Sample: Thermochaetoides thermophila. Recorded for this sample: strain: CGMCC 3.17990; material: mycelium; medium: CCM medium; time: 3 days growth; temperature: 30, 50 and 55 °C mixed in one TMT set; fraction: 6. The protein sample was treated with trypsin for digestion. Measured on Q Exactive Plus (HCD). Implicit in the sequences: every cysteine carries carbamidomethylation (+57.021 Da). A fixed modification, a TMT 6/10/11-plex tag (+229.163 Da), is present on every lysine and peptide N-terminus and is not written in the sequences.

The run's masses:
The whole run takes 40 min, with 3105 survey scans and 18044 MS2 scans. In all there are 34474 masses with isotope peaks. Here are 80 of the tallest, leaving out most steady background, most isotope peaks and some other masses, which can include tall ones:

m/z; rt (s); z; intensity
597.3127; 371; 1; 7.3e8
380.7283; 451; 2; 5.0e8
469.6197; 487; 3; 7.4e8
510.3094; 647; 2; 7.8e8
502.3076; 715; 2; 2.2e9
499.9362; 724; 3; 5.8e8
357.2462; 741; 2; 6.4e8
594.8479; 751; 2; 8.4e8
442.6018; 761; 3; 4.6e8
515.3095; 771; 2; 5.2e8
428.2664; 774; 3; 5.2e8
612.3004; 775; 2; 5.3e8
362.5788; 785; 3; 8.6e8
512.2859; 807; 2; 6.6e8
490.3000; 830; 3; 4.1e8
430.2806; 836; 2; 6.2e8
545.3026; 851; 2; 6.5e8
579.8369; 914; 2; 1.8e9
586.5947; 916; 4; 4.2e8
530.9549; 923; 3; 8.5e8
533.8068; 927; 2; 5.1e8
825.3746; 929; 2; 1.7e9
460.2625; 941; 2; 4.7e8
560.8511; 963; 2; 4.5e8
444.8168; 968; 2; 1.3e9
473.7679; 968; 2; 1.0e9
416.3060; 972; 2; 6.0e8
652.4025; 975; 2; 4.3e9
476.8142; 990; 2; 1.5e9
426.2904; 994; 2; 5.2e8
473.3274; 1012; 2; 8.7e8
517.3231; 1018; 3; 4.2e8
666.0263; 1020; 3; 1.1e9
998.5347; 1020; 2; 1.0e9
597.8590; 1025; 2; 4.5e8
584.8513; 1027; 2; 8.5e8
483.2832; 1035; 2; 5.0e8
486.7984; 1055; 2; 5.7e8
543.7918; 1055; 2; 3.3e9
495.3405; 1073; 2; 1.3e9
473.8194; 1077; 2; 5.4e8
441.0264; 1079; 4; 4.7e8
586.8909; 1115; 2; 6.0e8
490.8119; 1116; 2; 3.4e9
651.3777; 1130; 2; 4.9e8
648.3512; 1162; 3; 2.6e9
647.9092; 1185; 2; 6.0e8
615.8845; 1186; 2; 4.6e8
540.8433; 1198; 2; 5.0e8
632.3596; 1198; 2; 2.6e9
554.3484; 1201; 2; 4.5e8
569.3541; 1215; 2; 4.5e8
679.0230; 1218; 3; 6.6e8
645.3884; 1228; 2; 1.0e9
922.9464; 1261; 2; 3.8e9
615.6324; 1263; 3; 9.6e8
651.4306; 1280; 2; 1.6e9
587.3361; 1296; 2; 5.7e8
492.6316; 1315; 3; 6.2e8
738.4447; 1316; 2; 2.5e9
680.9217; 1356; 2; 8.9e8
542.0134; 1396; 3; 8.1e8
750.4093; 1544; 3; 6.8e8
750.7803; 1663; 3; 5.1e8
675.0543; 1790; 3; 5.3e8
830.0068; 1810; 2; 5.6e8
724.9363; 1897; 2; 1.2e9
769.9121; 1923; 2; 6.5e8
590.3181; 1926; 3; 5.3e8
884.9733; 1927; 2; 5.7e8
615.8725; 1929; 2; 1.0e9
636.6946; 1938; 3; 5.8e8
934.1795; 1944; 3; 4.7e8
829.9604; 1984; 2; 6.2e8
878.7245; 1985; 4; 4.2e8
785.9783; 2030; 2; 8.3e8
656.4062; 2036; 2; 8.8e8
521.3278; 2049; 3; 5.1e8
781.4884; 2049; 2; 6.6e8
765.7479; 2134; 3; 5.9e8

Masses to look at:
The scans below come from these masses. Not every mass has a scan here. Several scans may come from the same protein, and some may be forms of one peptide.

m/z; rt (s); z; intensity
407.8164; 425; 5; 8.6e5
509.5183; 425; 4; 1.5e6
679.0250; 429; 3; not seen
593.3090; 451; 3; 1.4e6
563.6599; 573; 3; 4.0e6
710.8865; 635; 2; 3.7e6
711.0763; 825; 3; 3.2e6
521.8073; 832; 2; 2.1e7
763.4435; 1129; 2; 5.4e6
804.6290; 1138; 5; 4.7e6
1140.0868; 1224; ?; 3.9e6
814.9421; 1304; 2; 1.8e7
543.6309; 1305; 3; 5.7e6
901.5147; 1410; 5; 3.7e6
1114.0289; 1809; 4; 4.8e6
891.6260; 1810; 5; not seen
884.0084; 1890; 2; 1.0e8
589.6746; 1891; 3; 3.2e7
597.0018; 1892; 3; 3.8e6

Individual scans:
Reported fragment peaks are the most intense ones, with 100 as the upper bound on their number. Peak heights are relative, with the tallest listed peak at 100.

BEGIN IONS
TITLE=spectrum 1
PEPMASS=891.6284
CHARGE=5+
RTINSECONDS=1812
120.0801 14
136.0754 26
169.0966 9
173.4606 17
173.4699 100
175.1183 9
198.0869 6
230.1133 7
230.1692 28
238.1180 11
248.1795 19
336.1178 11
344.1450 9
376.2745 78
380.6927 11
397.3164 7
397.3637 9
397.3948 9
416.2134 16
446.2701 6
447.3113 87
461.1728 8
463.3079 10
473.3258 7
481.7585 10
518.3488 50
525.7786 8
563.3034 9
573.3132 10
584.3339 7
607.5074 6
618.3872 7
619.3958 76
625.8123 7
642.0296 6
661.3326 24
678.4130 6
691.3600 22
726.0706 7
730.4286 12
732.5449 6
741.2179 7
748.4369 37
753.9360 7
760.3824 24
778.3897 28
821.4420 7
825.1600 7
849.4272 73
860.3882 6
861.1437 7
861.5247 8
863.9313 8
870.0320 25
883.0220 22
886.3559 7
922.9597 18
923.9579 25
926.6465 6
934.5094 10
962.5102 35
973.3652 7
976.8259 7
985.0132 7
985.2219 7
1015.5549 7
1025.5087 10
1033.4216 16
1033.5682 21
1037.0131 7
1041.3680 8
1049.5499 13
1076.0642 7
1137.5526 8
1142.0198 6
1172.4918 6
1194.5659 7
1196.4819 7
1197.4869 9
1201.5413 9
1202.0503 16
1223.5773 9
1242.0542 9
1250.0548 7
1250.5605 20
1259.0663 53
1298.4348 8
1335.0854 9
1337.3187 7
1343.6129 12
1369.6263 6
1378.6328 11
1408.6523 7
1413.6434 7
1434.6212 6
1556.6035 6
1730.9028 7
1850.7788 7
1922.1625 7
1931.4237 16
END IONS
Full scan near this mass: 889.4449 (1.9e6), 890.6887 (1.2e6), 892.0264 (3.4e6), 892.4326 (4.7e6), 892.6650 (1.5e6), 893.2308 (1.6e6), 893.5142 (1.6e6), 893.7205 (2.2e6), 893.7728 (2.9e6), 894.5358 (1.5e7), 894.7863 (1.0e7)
Suggested sequence: GFEGASAISSNAYFGRPESEDDPASAALDDYGDLETAAK with an M+1 precursor 90%
Source protein: ARF GTPase activator-like protein (CTHT_0038820, G0S3T9, Chaetomium thermophilum)
Ions assigned:
120.0801	Imm-F
136.0754	Imm-Y
169.0966	internal PA
230.1133	internal ASA
230.1692	cleaved tag
336.1178	internal DYG
344.1450	internal LDD
376.2745	y1
447.3113	y2
518.3488	y3
563.3034	b3
619.3958	y4
691.3600	b5
730.4286	y5-18
748.4369	y5
760.3824	b6-18
778.3897	b6
849.4272	b7
861.5247	y6
922.9597	b16^2
962.5102	b8
1015.5549	y8-18
1033.5682	y8
1049.5499	b9
1250.0548	b22-18^2
1250.5605	b22-17^2
1259.0663	b22^2
1413.6434	b26-17^2

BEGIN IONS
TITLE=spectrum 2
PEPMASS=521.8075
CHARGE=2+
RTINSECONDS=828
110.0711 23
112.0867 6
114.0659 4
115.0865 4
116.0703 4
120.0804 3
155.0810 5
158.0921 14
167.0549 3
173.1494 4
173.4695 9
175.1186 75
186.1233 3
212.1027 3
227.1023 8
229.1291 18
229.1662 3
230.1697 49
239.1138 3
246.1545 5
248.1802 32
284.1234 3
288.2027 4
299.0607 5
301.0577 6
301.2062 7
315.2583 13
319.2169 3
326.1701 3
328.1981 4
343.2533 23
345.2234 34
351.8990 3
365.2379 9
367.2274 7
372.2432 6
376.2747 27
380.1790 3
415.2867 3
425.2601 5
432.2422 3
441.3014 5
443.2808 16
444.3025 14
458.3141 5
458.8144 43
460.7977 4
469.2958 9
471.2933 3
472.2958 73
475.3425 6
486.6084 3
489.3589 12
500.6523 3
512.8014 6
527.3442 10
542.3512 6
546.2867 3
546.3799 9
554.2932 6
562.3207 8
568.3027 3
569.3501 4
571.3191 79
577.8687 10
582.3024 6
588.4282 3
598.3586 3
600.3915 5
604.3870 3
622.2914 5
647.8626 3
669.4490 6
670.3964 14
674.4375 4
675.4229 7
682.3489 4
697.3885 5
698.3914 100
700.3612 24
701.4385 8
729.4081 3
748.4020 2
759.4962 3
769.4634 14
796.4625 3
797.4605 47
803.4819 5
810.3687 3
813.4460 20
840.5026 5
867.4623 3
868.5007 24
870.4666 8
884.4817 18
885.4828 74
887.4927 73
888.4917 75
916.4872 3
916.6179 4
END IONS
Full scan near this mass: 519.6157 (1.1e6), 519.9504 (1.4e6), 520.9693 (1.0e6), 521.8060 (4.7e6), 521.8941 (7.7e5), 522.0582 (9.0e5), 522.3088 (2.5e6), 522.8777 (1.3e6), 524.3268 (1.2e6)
Suggested sequence: LEPEVAR 99%
Source protein: Zinc-binding domain-containing protein (CTHT_0062850, G0SE85, Chaetomium thermophilum)
Ions assigned:
112.0867	Imm-R-17
158.0921	y1-17
175.1186	y1
227.1023	internal EP
229.1291	y2-17
230.1697	cleaved tag
246.1545	y2
315.2583	a1
326.1701	internal PEV
328.1981	y3-17
343.2533	b1
345.2234	y3
444.3025	a2
472.2958	b2
512.8014	precursor-18^2
554.2932	y5-17
569.3501	b3
571.3191	y5
670.3964	a4
682.3489	y6-18
698.3914	b4
700.3612	y6
769.4634	a5
797.4605	b5
840.5026	a6
868.5007	b6

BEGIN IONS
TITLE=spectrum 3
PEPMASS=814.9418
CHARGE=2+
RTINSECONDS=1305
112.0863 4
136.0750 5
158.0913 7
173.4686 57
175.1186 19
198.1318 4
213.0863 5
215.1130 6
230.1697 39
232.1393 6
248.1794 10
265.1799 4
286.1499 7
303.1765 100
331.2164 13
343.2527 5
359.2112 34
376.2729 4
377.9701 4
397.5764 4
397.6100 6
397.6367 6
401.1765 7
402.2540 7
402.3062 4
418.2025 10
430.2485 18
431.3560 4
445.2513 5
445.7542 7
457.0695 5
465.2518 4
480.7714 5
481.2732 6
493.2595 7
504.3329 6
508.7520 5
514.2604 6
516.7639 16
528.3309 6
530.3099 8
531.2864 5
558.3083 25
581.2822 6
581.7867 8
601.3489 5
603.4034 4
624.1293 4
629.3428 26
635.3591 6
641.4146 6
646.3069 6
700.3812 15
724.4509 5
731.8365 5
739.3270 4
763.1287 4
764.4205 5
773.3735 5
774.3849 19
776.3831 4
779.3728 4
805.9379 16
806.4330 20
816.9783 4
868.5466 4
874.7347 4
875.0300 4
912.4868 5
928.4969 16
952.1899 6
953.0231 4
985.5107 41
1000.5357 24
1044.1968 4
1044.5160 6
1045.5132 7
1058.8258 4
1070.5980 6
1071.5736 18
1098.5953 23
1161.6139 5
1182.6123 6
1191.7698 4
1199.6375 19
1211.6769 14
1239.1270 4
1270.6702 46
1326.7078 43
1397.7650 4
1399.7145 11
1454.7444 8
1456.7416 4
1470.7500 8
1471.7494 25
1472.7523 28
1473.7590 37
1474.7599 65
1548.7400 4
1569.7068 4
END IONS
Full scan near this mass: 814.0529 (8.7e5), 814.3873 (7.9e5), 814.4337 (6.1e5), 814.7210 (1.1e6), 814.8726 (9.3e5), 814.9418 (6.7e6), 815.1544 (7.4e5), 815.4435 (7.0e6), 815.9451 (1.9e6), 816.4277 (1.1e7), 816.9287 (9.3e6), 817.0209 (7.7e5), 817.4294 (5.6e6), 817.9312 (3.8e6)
Suggested sequence: EAQAADLGIIDAGR 99%
Source protein: Putative pre-mRNA splicing protein (CTHT_0008120, G0RZZ0, Chaetomium thermophilum)
Ions assigned:
112.0863	Imm-R-17
158.0913	y1-17
175.1186	y1
215.1130	y2-17
230.1697	cleaved tag
232.1393	y2
286.1499	y3-17
303.1765	y3
331.2164	a1
359.2112	b1
401.1765	y4-17
402.2540	a2
418.2025	y4
430.2485	b2
465.2518	y9^2
514.2604	y5-17
530.3099	a3
531.2864	y5
558.3083	b3
601.3489	a4
629.3428	b4
700.3812	b5
805.9379	precursor-18^2
806.4330	precursor-17^2
928.4969	b7
985.5107	b8
1000.5357	y10
1070.5980	a9
1071.5736	y11
1098.5953	b9
1182.6123	y12-17
1199.6375	y12
1211.6769	b10
1270.6702	y13
1326.7078	b11

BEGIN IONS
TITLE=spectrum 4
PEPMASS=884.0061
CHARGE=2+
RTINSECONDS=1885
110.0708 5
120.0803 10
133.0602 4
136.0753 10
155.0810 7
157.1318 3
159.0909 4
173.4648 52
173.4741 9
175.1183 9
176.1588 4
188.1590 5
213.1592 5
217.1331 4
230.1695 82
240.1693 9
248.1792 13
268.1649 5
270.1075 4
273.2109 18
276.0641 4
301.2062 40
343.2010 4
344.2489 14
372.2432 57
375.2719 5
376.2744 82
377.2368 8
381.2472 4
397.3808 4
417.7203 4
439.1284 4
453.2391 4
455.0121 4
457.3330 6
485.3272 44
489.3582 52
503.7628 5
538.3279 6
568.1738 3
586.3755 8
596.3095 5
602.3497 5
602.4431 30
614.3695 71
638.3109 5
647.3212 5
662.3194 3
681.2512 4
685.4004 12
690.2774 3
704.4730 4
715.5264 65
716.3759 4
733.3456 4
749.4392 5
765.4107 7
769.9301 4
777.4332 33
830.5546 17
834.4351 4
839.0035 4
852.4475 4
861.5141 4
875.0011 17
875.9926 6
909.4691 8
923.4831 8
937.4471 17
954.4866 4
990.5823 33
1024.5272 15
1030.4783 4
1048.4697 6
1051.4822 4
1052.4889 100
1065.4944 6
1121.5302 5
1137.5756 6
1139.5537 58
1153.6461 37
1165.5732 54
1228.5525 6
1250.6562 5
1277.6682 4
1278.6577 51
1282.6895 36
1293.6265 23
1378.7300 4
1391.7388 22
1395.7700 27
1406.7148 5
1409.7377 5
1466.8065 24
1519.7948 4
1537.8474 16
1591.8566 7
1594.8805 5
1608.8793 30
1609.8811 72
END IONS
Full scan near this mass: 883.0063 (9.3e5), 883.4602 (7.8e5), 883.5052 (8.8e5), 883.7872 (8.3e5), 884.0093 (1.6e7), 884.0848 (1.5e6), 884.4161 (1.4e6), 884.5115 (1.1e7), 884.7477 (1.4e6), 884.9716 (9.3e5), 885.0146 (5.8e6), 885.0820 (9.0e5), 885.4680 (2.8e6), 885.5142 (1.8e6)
Suggested sequence: AALEYCDLLLK 99%
Source protein: Phospho-2-dehydro-3-deoxyheptonate aldolase (CTHT_0059500, G0SES1, Chaetomium thermophilum)
Ions assigned:
136.0753	Imm-Y
230.1695	cleaved tag
273.2109	a1
276.0641	internal CD
301.2062	b1
344.2489	a2
372.2432	b2
376.2744	y1
439.1284	internal YCD
457.3330	a3
485.3272	b3
489.3582	y2
586.3755	a4
602.4431	y3
614.3695	b4
715.5264	y4
749.4392	a5
777.4332	b5
830.5546	y5
875.0011	precursor-18^2
990.5823	y6
1052.4889	b7
1137.5756	a8
1153.6461	y7
1165.5732	b8
1250.6562	a9
1278.6577	b9
1282.6895	y8
1391.7388	b10
1395.7700	y9
1466.8065	y10

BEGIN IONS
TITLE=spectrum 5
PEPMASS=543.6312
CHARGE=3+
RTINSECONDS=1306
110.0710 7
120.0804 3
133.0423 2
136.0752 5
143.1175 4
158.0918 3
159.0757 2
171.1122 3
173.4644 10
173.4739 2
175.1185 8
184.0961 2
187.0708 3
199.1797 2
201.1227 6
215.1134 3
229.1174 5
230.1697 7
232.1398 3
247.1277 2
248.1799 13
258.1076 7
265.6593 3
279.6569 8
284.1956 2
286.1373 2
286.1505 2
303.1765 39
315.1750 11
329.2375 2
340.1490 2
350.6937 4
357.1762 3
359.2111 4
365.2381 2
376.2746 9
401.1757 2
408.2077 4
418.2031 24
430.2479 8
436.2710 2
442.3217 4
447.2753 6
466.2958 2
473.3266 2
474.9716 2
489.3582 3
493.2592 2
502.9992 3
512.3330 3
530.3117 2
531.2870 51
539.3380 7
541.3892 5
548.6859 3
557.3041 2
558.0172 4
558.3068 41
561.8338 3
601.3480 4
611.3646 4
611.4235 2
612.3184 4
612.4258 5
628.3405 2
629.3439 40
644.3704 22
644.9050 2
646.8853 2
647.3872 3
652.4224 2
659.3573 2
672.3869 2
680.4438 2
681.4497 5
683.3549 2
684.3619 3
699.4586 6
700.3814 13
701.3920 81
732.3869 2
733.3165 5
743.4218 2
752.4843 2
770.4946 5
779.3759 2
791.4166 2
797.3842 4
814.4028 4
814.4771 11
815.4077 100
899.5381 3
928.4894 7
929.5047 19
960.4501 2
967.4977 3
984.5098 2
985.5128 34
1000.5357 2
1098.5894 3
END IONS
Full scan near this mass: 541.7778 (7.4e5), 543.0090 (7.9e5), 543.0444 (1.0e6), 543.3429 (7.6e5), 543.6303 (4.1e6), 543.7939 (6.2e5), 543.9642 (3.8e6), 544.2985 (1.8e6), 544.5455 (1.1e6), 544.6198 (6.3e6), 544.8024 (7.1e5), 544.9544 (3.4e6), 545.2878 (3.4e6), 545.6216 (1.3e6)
The same neutral mass as scan 3, in a different charge state and at about the same time. Recurring here: scan 3's b8, b9, y1, y2, y3, y4, y5 and y10.
Suggested sequence: EAQAADLGIIDAGR 99%
Source protein: Putative pre-mRNA splicing protein (CTHT_0008120, G0RZZ0, Chaetomium thermophilum)
Ions assigned:
143.1175	internal LG-28
158.0918	y1-17
159.0757	internal AD-28
171.1122	internal LG
175.1185	y1
187.0708	internal AD
201.1227	internal DL-28
215.1134	y2-17
229.1174	internal DL
230.1697	cleaved tag
232.1398	y2
258.1076	internal AAD
284.1956	internal LGI
286.1373	internal DLG
286.1505	y3-17
303.1765	y3
357.1762	internal ADLG
359.2111	b1
401.1757	y4-17
418.2031	y4
430.2479	b2
530.3117	a3
531.2870	y5
558.3068	b3
601.3480	a4
612.3184	b4-17
629.3439	b4
644.3704	y6
672.3869	a5
683.3549	b5-17
684.3619	y7-17
700.3814	b5
701.3920	y7
814.4771	y8
815.4077	b6
928.4894	b7
929.5047	y9
967.4977	b8-18
985.5128	b8
1000.5357	y10
1098.5894	b9

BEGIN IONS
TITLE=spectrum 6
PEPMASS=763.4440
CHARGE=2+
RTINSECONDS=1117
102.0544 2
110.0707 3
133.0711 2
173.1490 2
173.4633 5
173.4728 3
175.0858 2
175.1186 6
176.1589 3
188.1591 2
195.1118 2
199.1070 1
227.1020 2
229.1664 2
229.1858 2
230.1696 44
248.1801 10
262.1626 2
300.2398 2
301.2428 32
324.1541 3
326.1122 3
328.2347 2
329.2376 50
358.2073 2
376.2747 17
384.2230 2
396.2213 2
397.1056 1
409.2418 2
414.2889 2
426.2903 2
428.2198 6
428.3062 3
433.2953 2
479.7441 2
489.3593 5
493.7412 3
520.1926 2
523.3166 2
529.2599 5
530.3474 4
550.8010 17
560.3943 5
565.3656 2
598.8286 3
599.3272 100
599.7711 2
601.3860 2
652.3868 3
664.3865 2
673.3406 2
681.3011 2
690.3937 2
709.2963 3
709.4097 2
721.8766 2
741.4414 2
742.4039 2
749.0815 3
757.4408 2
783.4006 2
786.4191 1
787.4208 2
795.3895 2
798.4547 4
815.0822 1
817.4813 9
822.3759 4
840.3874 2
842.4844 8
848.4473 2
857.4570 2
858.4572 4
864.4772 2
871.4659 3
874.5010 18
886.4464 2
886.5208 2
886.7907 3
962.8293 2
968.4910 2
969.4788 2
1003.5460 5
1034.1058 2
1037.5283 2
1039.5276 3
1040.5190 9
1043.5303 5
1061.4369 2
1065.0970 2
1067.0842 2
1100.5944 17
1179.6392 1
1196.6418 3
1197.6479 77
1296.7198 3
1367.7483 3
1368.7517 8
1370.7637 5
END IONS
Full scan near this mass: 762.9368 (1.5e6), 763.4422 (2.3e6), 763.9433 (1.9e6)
Suggested sequence: VPPEGPCALK 99%
Source protein: Phospho-2-dehydro-3-deoxyheptonate aldolase (CTHT_0059500, G0SES1, Chaetomium thermophilum)
Ions assigned:
102.0544	Imm-E
195.1118	internal PP
199.1070	internal PE-28
227.1020	internal PE
230.1696	cleaved tag
301.2428	a1
324.1541	internal PPE
329.2376	b1
376.2747	y1
409.2418	y5^2
426.2903	b2
489.3593	y2
550.8010	y8^2
560.3943	y3
599.3272	y9^2
652.3868	b4
709.4097	b5
817.4813	y5
874.5010	y6
1003.5460	y7
1037.5283	b8
1100.5944	y8
1179.6392	y9-18
1197.6479	y9

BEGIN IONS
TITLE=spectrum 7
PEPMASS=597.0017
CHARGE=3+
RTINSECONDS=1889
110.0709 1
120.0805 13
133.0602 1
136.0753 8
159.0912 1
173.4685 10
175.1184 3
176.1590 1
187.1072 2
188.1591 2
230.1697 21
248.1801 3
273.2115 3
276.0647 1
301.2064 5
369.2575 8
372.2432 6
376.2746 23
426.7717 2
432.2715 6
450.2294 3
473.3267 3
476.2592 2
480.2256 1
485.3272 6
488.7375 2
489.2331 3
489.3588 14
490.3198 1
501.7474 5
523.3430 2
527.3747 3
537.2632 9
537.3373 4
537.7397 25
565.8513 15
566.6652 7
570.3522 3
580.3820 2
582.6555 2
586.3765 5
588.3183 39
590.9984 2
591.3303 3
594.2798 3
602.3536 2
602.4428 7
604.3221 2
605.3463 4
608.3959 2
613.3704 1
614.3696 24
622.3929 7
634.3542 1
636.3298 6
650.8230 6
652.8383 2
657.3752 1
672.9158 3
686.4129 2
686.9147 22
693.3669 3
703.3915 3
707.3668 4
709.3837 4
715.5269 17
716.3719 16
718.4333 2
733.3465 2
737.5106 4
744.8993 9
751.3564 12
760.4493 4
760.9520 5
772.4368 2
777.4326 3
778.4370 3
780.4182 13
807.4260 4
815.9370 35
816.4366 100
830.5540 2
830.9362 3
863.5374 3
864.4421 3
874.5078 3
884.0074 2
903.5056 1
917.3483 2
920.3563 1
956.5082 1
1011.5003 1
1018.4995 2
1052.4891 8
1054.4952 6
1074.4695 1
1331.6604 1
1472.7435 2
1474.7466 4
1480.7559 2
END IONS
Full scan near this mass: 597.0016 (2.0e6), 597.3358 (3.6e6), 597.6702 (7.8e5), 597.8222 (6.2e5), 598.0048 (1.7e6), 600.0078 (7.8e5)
Against scan 4, the neutral mass is about 21.99 Da heavier. Shared peaks include scan 4's b2, b3, b4, b5, y1, y2, y3 and y4. Shifted by that mass: scan 4's b7 to 1074.4695.
Suggested sequence: AALEYCDLLLK plus a sodium ion in place of a proton (+21.982 Da), site not determined 90%
Source protein: Phospho-2-dehydro-3-deoxyheptonate aldolase (CTHT_0059500, G0SES1, Chaetomium thermophilum)
Ions assigned:
136.0753	Imm-Y
230.1697	cleaved tag
273.2115	a1
301.2064	b1
372.2432	b2
376.2746	y1
426.7717	y5^2
485.3272	b3
489.3588	y2
586.3765	a4
588.3183	y7^2
590.9984	precursor-18^3
591.3303	precursor-17^3
602.4428	y3
614.3696	b4
652.8383	y8^2
709.3837	y9^2
715.5269	y4
744.8993	y10^2
777.4326	b5
1074.4695	b7

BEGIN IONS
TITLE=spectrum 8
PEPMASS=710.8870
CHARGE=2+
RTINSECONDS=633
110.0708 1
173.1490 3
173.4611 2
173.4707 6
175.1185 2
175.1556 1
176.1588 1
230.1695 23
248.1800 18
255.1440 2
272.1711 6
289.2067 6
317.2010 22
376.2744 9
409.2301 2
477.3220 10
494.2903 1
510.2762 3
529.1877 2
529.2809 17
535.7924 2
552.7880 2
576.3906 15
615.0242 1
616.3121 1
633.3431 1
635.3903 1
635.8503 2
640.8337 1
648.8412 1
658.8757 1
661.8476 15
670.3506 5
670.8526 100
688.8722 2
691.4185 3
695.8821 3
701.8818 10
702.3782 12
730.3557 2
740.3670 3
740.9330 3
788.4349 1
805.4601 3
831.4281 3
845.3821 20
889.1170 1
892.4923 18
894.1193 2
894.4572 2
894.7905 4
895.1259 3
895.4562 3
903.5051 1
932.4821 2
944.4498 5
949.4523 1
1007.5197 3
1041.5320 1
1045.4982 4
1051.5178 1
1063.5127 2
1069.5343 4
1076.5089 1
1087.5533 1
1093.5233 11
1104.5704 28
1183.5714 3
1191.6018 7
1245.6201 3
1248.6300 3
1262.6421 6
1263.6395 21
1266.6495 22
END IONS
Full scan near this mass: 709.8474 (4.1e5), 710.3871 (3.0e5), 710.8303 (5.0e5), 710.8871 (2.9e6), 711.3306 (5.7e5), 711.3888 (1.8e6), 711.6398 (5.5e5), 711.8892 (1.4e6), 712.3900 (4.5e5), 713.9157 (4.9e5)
Suggested sequence: SPDSNDVTK 99%
Source protein: Exocyst complex component SEC5 (CTHT_0033650, G0S5U5, Chaetomium thermophilum)
Ions assigned:
230.1695	cleaved tag
289.2067	a1
317.2010	b1
376.2744	y1
477.3220	y2
529.1877	internal PDSND
529.2809	b3
552.7880	y8^2
576.3906	y3
616.3121	b4
691.4185	y4
701.8818	precursor-18^2
702.3782	precursor-17^2
730.3557	b5
788.4349	y5-17
805.4601	y5
845.3821	b6
892.4923	y6
944.4498	b7
1007.5197	y7
1045.4982	b8
1087.5533	y8-17
1104.5704	y8

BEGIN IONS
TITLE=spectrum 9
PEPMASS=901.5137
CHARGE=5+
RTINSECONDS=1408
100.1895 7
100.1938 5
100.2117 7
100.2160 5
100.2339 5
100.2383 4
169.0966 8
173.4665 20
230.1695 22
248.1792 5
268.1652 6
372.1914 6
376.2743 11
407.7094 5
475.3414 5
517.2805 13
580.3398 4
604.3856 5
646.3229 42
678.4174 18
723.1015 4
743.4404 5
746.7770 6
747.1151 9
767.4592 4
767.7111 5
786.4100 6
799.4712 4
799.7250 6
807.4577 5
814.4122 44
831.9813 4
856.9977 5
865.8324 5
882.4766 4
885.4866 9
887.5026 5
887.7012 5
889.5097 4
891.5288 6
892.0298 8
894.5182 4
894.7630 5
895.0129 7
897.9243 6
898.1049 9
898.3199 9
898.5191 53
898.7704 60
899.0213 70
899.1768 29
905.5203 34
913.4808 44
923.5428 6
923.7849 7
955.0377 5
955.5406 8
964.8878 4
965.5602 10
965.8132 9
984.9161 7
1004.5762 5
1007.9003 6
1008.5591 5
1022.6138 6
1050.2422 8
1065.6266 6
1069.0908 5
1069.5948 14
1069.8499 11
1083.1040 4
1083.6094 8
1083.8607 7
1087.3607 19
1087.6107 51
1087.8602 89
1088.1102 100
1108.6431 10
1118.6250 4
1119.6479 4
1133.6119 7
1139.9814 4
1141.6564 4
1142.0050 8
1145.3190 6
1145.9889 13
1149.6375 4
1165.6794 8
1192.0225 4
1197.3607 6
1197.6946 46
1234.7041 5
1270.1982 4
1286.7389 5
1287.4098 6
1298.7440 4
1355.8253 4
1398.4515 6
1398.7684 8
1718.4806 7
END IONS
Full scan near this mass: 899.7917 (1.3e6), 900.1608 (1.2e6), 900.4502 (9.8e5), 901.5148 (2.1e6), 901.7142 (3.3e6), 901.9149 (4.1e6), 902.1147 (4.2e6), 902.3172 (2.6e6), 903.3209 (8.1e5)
Suggested sequence: SAEEPAVPAVEELKVEEAKPVEEPKPAEEVK 99%
Source protein: AMP-activated protein kinase glycogen-binding domain-containing protein (CTHT_0046280, G0S9L1, Chaetomium thermophilum)
Ions assigned:
230.1695	cleaved tag
268.1652	internal PAV
376.2743	y1
475.3414	y2
517.2805	b3
604.3856	y3
646.3229	b4
678.4174	y8^2
723.1015	y13^3
746.7770	y14^3
747.1151	y14^3+i
807.4577	y10^2
814.4122	b6
856.9977	y11^2
865.8324	y17^3
885.4866	a7
898.1049	precursor-17^5
905.5203	y12^2
913.4808	b7
955.0377	b14^2
955.5406	b14^2+i
984.9161	y18^3
1004.5762	b15^2
1022.6138	y19^3
1050.2422	b23^3
1065.6266	y20^3
1069.0908	b16^2
1108.6431	y21^3
1133.6119	b17^2
1141.6564	y22^3
1197.6946	y24^3
1286.7389	y27^3
1355.8253	y8

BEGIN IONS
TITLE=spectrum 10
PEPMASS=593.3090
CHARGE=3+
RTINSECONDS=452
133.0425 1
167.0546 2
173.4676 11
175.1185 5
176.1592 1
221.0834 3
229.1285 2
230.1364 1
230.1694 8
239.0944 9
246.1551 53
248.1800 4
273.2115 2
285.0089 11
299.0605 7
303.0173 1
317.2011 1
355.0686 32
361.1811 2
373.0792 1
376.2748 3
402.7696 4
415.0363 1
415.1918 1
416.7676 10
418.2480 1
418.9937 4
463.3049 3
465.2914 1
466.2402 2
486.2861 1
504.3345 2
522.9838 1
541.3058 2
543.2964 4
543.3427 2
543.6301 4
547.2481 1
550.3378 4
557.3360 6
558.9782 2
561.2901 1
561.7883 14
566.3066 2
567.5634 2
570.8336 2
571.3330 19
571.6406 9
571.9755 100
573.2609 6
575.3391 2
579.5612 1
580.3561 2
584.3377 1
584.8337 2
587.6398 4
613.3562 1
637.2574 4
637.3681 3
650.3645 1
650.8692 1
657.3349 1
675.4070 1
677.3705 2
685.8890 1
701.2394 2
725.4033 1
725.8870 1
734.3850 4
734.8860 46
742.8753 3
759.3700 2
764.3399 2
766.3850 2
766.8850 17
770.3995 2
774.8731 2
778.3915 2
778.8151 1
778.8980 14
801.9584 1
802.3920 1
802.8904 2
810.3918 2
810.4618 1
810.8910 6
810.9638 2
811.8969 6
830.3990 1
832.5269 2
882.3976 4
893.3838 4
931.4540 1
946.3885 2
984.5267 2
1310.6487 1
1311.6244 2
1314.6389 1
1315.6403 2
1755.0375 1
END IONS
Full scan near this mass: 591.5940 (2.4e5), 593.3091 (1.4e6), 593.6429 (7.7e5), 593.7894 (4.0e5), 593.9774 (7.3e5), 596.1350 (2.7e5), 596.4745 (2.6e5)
Suggested sequence: STGKPPDM[Oxidation]EDAR 99%
Source protein: Cns1/TTC4 wheel domain-containing protein (CTHT_0038690, G0S8N2, Chaetomium thermophilum)
Ions assigned:
175.1185	y1
229.1285	y2-17
230.1694	cleaved tag
246.1551	y2
317.2011	b1
361.1811	y3
416.7676	b4^2
418.2480	b2
465.2914	b5^2
571.3330	b7^2
571.9755	precursor-64^3
573.2609	y5-64
637.2574	y5
701.2394	internal PPDM[Oxidation]ED
766.8850	b10^2
832.5269	b4
882.3976	y8-64
946.3885	y8

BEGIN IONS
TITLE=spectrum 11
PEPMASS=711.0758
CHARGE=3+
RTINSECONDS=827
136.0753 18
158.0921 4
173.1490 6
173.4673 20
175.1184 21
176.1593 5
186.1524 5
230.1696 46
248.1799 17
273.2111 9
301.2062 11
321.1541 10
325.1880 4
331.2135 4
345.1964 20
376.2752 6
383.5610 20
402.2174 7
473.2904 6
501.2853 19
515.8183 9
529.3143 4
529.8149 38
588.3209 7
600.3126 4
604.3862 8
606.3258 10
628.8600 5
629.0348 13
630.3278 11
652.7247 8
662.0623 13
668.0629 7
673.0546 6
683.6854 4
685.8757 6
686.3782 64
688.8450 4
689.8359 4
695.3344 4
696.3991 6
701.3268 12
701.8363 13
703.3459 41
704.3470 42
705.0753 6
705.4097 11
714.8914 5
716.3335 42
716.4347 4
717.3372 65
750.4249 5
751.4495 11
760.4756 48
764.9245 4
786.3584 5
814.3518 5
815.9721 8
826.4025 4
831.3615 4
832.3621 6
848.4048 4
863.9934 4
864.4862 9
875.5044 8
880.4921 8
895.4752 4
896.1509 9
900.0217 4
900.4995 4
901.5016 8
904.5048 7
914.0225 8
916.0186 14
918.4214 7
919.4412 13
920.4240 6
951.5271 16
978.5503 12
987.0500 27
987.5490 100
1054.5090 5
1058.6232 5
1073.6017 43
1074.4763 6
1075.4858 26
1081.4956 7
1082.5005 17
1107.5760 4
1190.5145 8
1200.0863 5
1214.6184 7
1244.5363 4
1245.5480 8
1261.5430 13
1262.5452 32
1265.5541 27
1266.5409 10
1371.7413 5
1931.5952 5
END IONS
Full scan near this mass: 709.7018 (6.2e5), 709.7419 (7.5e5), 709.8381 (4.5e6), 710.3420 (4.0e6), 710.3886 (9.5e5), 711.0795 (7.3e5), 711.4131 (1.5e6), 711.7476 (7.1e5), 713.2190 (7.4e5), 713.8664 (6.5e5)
Suggested sequence: AAEEAKPTDGVKVE 99%
Source protein: AMP-activated protein kinase glycogen-binding domain-containing protein (CTHT_0046280, G0S9L1, Chaetomium thermophilum)
Ions assigned:
230.1696	cleaved tag
273.2111	a1
301.2062	b1
473.2904	a3
501.2853	b3
529.8149	b6^2
604.3862	y3
628.8600	b8^2
630.3278	b4
686.3782	b9^2
705.0753	precursor-18^3
705.4097	precursor-18^3+i
714.8914	b10^2
751.4495	y10^2
760.4756	y5
815.9721	y11^2
875.5044	y6
880.4921	y12^2
916.0186	y13^2
1058.6232	b6
1073.6017	y8
1371.7413	b9

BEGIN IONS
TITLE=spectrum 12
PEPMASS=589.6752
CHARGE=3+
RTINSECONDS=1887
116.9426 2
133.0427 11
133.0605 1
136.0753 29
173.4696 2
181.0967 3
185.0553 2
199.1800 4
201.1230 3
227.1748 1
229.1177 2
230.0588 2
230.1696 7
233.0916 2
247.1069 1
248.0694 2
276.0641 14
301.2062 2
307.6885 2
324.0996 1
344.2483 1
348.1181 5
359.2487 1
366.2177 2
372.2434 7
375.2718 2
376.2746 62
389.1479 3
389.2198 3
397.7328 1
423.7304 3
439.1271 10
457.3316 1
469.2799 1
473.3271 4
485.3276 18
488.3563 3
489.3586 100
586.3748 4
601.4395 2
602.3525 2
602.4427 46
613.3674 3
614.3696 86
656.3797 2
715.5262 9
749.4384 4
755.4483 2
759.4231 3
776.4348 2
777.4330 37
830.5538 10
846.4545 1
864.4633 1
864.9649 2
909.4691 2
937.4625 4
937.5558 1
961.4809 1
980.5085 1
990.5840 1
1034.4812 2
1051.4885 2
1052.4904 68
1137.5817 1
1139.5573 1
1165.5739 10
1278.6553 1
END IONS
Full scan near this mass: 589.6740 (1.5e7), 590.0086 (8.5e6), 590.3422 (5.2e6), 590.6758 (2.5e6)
The same neutral mass as scan 4, in a different charge state and at about the same time. Shared peaks include that scan's b8, b9, y1, y2, y3, y4, y5 and y6.
Suggested sequence: AALEYCDLLLK 99%
Source protein: Phospho-2-dehydro-3-deoxyheptonate aldolase (CTHT_0059500, G0SES1, Chaetomium thermophilum)
Ions assigned:
133.0427	Imm-C(cam)
136.0753	Imm-Y
199.1800	internal LL-28
201.1230	internal DL-28
227.1748	internal LL
229.1177	internal DL
230.1696	cleaved tag
248.0694	internal CD-28
276.0641	internal CD
301.2062	b1
324.0996	internal YC
344.2483	a2
359.2487	y1-17
372.2434	b2
376.2746	y1
389.1479	internal CDL
439.1271	internal YCD
457.3316	a3
485.3276	b3
489.3586	y2
586.3748	a4
602.4427	y3
614.3696	b4
715.5262	y4
749.4384	a5
759.4231	b5-18
777.4330	b5
830.5538	y5
909.4691	a6
937.4625	b6
990.5840	y6
1034.4812	b7-18
1052.4904	b7
1137.5817	a8
1165.5739	b8
1278.6553	b9

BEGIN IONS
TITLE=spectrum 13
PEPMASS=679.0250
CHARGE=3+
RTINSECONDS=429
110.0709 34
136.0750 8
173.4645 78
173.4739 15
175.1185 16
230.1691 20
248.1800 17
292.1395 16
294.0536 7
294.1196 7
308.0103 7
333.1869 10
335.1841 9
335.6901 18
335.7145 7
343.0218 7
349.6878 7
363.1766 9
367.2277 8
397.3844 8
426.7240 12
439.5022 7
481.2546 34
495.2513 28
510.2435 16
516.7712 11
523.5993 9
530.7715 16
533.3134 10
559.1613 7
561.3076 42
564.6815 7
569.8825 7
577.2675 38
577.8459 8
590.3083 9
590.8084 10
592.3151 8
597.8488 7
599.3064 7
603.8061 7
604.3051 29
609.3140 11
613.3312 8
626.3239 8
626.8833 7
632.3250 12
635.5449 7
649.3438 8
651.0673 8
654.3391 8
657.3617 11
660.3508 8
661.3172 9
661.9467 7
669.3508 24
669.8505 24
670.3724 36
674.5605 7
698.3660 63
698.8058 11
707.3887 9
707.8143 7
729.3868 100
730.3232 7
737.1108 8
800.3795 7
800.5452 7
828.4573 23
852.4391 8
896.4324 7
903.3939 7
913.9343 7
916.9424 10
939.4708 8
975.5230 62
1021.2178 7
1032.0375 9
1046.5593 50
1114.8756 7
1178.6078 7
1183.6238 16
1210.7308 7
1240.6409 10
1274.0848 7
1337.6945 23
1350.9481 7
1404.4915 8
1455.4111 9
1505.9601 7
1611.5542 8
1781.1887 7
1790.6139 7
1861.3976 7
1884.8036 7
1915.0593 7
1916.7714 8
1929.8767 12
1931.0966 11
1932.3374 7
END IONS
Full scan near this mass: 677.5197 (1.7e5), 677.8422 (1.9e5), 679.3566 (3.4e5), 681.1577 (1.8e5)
Suggested sequence: HGHHPGHAFVPAVEGTR 95%
Source protein: Zinc-binding domain-containing protein (CTHT_0062850, G0SE85, Chaetomium thermophilum)
Ions assigned:
110.0709	Imm-H
175.1185	y1
230.1691	cleaved tag
292.1395	internal HPG
333.1869	y3
349.6878	b4^2
363.1766	internal PGHA
367.2277	b1
426.7240	b6^2
495.2513	b7^2
510.2435	internal PGHAF
530.7715	b8^2
533.3134	a3
561.3076	b3
592.3151	y11^2
604.3051	b9^2
609.3140	internal PGHAFV
660.3508	y13-18^2
669.3508	y13^2
669.8505	y13^2+i
670.3724	a4
698.3660	b4
729.3868	y7
828.4573	y8
852.4391	b6
975.5230	y9
1046.5593	y10
1183.6238	y11
1240.6409	y12
1337.6945	y13

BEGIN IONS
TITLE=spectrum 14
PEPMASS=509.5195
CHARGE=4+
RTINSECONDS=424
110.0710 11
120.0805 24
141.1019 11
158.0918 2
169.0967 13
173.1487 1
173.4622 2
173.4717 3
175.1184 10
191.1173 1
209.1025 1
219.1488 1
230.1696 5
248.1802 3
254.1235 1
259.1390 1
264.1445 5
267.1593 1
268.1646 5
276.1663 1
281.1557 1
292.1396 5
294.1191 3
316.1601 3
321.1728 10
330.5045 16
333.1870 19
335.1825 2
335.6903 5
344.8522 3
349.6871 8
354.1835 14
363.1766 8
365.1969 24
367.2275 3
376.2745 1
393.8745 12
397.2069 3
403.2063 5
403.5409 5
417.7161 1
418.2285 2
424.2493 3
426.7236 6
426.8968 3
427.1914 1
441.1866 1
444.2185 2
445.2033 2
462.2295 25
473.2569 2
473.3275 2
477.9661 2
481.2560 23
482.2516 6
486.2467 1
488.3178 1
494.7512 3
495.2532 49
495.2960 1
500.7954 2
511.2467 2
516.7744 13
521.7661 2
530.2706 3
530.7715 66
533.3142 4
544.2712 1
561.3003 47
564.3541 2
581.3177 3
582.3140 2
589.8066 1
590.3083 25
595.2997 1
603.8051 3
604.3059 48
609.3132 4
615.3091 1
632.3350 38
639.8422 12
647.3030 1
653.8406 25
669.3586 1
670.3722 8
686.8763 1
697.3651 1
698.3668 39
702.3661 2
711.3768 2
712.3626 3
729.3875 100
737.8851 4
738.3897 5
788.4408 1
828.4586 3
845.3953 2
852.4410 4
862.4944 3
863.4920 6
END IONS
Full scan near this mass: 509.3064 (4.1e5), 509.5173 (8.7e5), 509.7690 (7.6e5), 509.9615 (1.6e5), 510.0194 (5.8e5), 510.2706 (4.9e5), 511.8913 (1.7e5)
The same neutral mass as scan 13, at another charge and at about the same time. The peaks in common include that scan's b6^2, b7^2, b8^2, b9^2, y1, y3, y7 and y8.
Suggested sequence: HGHHPGHAFVPAVEGTR 99%
Source protein: Zinc-binding domain-containing protein (CTHT_0062850, G0SE85, Chaetomium thermophilum)
Ions assigned:
110.0710	Imm-H
120.0805	Imm-F
141.1019	internal PA-28
158.0918	y1-17
169.0967	internal PA
175.1184	y1
209.1025	internal HA
230.1696	cleaved tag
259.1390	y2-17
268.1646	internal VPA
276.1663	y2
281.1557	b3^2
292.1396	internal HPG
316.1601	y3-17
330.5045	b7^3
333.1870	y3
349.6871	b4^2
354.1835	b8^3
363.1766	internal PGHA
365.1969	y7^2
367.2275	b1
397.2069	internal PAVE
403.2063	b9^3
403.5409	b9^3+i
417.7161	b6-18^2
424.2493	b2
426.7236	b6^2
444.2185	y4-18
445.2033	y4-17
462.2295	y4
486.2467	b7-18^2
495.2532	b7^2
521.7661	b8-18^2
530.7715	b8^2
533.3142	a3
544.2712	y5-17
595.2997	b9-18^2
604.3059	b9^2
609.3132	internal PGHAFV
615.3091	y6-17
632.3350	y6
653.8406	b10^2
670.3722	a4
698.3668	b4
702.3661	b11^2
711.3768	y7-18
712.3626	y7-17
729.3875	y7
737.8851	b12^2
738.3897	b12^2+i
828.4586	y8
852.4410	b6

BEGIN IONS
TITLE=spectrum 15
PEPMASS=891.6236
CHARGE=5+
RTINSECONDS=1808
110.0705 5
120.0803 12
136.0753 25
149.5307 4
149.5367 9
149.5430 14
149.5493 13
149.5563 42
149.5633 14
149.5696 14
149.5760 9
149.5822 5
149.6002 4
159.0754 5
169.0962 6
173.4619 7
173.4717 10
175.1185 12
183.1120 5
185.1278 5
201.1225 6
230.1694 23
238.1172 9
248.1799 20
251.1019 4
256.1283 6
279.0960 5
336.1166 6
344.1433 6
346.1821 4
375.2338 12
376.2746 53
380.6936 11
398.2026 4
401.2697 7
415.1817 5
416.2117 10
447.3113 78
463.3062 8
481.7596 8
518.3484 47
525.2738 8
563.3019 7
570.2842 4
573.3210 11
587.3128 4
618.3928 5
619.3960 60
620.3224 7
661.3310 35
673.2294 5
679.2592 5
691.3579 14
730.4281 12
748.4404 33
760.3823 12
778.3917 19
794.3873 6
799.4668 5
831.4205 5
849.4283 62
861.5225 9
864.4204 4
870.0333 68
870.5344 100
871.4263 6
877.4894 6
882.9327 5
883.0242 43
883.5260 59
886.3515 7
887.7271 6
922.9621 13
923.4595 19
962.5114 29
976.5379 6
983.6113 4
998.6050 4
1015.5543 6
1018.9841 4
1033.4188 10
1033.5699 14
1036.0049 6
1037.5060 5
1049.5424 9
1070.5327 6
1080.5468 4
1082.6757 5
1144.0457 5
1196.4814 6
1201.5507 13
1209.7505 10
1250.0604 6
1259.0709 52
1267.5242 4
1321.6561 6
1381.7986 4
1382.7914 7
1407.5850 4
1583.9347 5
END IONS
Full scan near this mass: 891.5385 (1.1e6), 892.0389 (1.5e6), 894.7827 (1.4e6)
Suggested sequence: GFEGASAISSNAYFGRPESEDDPASAALDDYGDLETAAK with an M+1 precursor 99%
Source protein: ARF GTPase activator-like protein (CTHT_0038820, G0S3T9, Chaetomium thermophilum)
Ions assigned:
120.0803	Imm-F
136.0753	Imm-Y
159.0754	internal AS
169.0962	internal PA
183.1120	internal IS-18
185.1278	internal AI
201.1225	internal IS
230.1694	cleaved tag
238.1172	internal PAS-18
251.1019	internal DY-28
256.1283	internal PAS
279.0960	internal DY
336.1166	internal DYG
344.1433	internal LDD
376.2746	y1
398.2026	internal PASAA
415.1817	internal ALDD
447.3113	y2
518.3484	y3
563.3019	b3
619.3960	y4
620.3224	b4
673.2294	internal PESEDD
691.3579	b5
730.4281	y5-18
748.4404	y5
760.3823	b6-18
778.3917	b6
831.4205	b7-18
849.4283	b7
861.5225	y6
922.9621	b16^2
923.4595	b16^2+i
962.5114	b8
1015.5543	y8-18
1033.5699	y8
1036.0049	b18^2
1049.5424	b9
1144.0457	b20^2
1201.5507	b21^2
1250.0604	b22-18^2
1259.0709	b22^2
1321.6561	b12

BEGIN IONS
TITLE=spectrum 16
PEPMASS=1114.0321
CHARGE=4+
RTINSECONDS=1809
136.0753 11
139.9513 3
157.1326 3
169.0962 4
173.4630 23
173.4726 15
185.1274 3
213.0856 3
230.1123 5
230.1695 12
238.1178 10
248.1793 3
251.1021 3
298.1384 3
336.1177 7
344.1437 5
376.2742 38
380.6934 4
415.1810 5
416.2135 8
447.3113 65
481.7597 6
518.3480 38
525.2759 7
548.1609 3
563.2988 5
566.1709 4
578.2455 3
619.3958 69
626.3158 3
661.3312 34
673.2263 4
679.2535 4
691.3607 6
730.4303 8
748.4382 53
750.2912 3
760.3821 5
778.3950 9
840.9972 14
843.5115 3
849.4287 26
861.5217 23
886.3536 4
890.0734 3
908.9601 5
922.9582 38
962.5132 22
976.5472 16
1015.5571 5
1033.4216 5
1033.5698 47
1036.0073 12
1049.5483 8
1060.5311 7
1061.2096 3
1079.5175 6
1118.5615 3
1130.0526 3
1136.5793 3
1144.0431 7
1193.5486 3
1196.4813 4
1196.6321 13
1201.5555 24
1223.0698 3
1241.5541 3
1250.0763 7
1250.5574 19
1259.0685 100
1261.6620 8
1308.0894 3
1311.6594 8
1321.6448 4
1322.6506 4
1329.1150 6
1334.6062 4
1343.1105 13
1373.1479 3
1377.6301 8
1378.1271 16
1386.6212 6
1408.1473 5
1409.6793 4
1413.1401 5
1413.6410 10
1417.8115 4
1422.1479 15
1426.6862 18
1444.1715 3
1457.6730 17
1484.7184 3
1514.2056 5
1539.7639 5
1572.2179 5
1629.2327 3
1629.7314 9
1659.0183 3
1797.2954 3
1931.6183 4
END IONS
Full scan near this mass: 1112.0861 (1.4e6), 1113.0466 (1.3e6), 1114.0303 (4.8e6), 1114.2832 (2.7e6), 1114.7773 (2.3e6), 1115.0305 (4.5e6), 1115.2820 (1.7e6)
Suggested sequence: GFEGASAISSNAYFGRPESEDDPASAALDDYGDLETAAK 99%
Source protein: ARF GTPase activator-like protein (CTHT_0038820, G0S3T9, Chaetomium thermophilum)
Ions assigned:
136.0753	Imm-Y
157.1326	internal AI-28
169.0962	internal PA
185.1274	internal AI
213.0856	internal DP
230.1123	internal ASA
230.1695	cleaved tag
336.1177	internal DYG
344.1437	internal LDD
376.2742	y1
415.1810	internal ALDD
447.3113	y2
518.3480	y3
563.2988	b3
619.3958	y4
673.2263	internal PESEDD
691.3607	b5
730.4303	y5-18
748.4382	y5
760.3821	b6-18
778.3950	b6
843.5115	y6-18
849.4287	b7
861.5217	y6
922.9582	b16^2
962.5132	b8
976.5472	y7
1015.5571	y8-18
1033.5698	y8
1036.0073	b18^2
1049.5483	b9
1079.5175	b19^2
1118.5615	b10-18
1136.5793	b10
1144.0431	b20^2
1196.6321	y9
1201.5555	b21^2
1250.5574	b22-17^2
1259.0685	b22^2
1311.6594	y10
1321.6448	b12
1322.6506	b12+i
1334.6062	b24-17^2
1343.1105	b24^2
1377.6301	b25-18^2
1378.1271	b25-17^2
1386.6212	b25^2
1413.1401	b26-18^2
1413.6410	b26-17^2
1422.1479	b26^2
1426.6862	y11
1457.6730	b27^2
1484.7184	b13
1514.2056	b28^2
1539.7639	y12
1629.2327	b30^2
1629.7314	b30^2+i

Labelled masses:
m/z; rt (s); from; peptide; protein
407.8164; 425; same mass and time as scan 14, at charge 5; HGHHPGHAFVPAVEGTR; Zinc-binding domain-containing protein (G0SE85)
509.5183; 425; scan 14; HGHHPGHAFVPAVEGTR; Zinc-binding domain-containing protein (G0SE85)
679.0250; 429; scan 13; HGHHPGHAFVPAVEGTR; Zinc-binding domain-containing protein (G0SE85)
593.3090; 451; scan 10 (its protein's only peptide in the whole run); STGKPPDM[Oxidation]EDAR; Cns1/TTC4 wheel domain-containing protein (G0S8N2) (rests on one peptide)
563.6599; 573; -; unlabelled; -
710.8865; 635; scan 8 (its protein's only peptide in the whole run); SPDSNDVTK; Exocyst complex component SEC5 (G0S5U5) (rests on one peptide)
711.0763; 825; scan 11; AAEEAKPTDGVKVE; AMP-activated protein kinase glycogen-binding domain-containing protein (G0S9L1)
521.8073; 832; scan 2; LEPEVAR; Zinc-binding domain-containing protein (G0SE85)
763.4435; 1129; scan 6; VPPEGPCALK; Phospho-2-dehydro-3-deoxyheptonate aldolase (G0SES1)
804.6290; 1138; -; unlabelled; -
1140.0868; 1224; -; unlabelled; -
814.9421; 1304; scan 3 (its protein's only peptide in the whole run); EAQAADLGIIDAGR; Putative pre-mRNA splicing protein (G0RZZ0) (rests on one peptide)
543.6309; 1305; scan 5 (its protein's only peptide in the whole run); EAQAADLGIIDAGR; Putative pre-mRNA splicing protein (G0RZZ0) (rests on one peptide)
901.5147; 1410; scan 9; SAEEPAVPAVEELKVEEAKPVEEPKPAEEVK; AMP-activated protein kinase glycogen-binding domain-containing protein (G0S9L1)
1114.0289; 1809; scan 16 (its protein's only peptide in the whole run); GFEGASAISSNAYFGRPESEDDPASAALDDYGDLETAAK; ARF GTPase activator-like protein (G0S3T9) (rests on one peptide)
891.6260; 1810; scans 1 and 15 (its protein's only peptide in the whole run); GFEGASAISSNAYFGRPESEDDPASAALDDYGDLETAAK with an M+1 precursor; ARF GTPase activator-like protein (G0S3T9) (rests on one peptide)
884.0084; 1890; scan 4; AALEYCDLLLK; Phospho-2-dehydro-3-deoxyheptonate aldolase (G0SES1)
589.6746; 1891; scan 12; AALEYCDLLLK; Phospho-2-dehydro-3-deoxyheptonate aldolase (G0SES1)
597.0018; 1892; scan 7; AALEYCDLLLK, carrying a sodium ion in place of a proton (+21.982 Da) at an undetermined site; Phospho-2-dehydro-3-deoxyheptonate aldolase (G0SES1)

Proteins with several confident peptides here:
- Scans 2, 13 and 14: 2 peptides of Zinc-binding domain-containing protein (CTHT_0062850, G0SE85, Chaetomium thermophilum). These scans cover residues 370-393 of its 854 residues.
- Scans 4, 6, 7 and 12: 2 peptides of Phospho-2-dehydro-3-deoxyheptonate aldolase (CTHT_0059500, G0SES1, Chaetomium thermophilum). These scans cover residues 82-92 and 327-336 of its 376 residues.
- Scans 9 and 11: 2 peptides of AMP-activated protein kinase glycogen-binding domain-containing protein (CTHT_0046280, G0S9L1, Chaetomium thermophilum). These scans cover residues 471-484 and 603-633 of its 972 residues.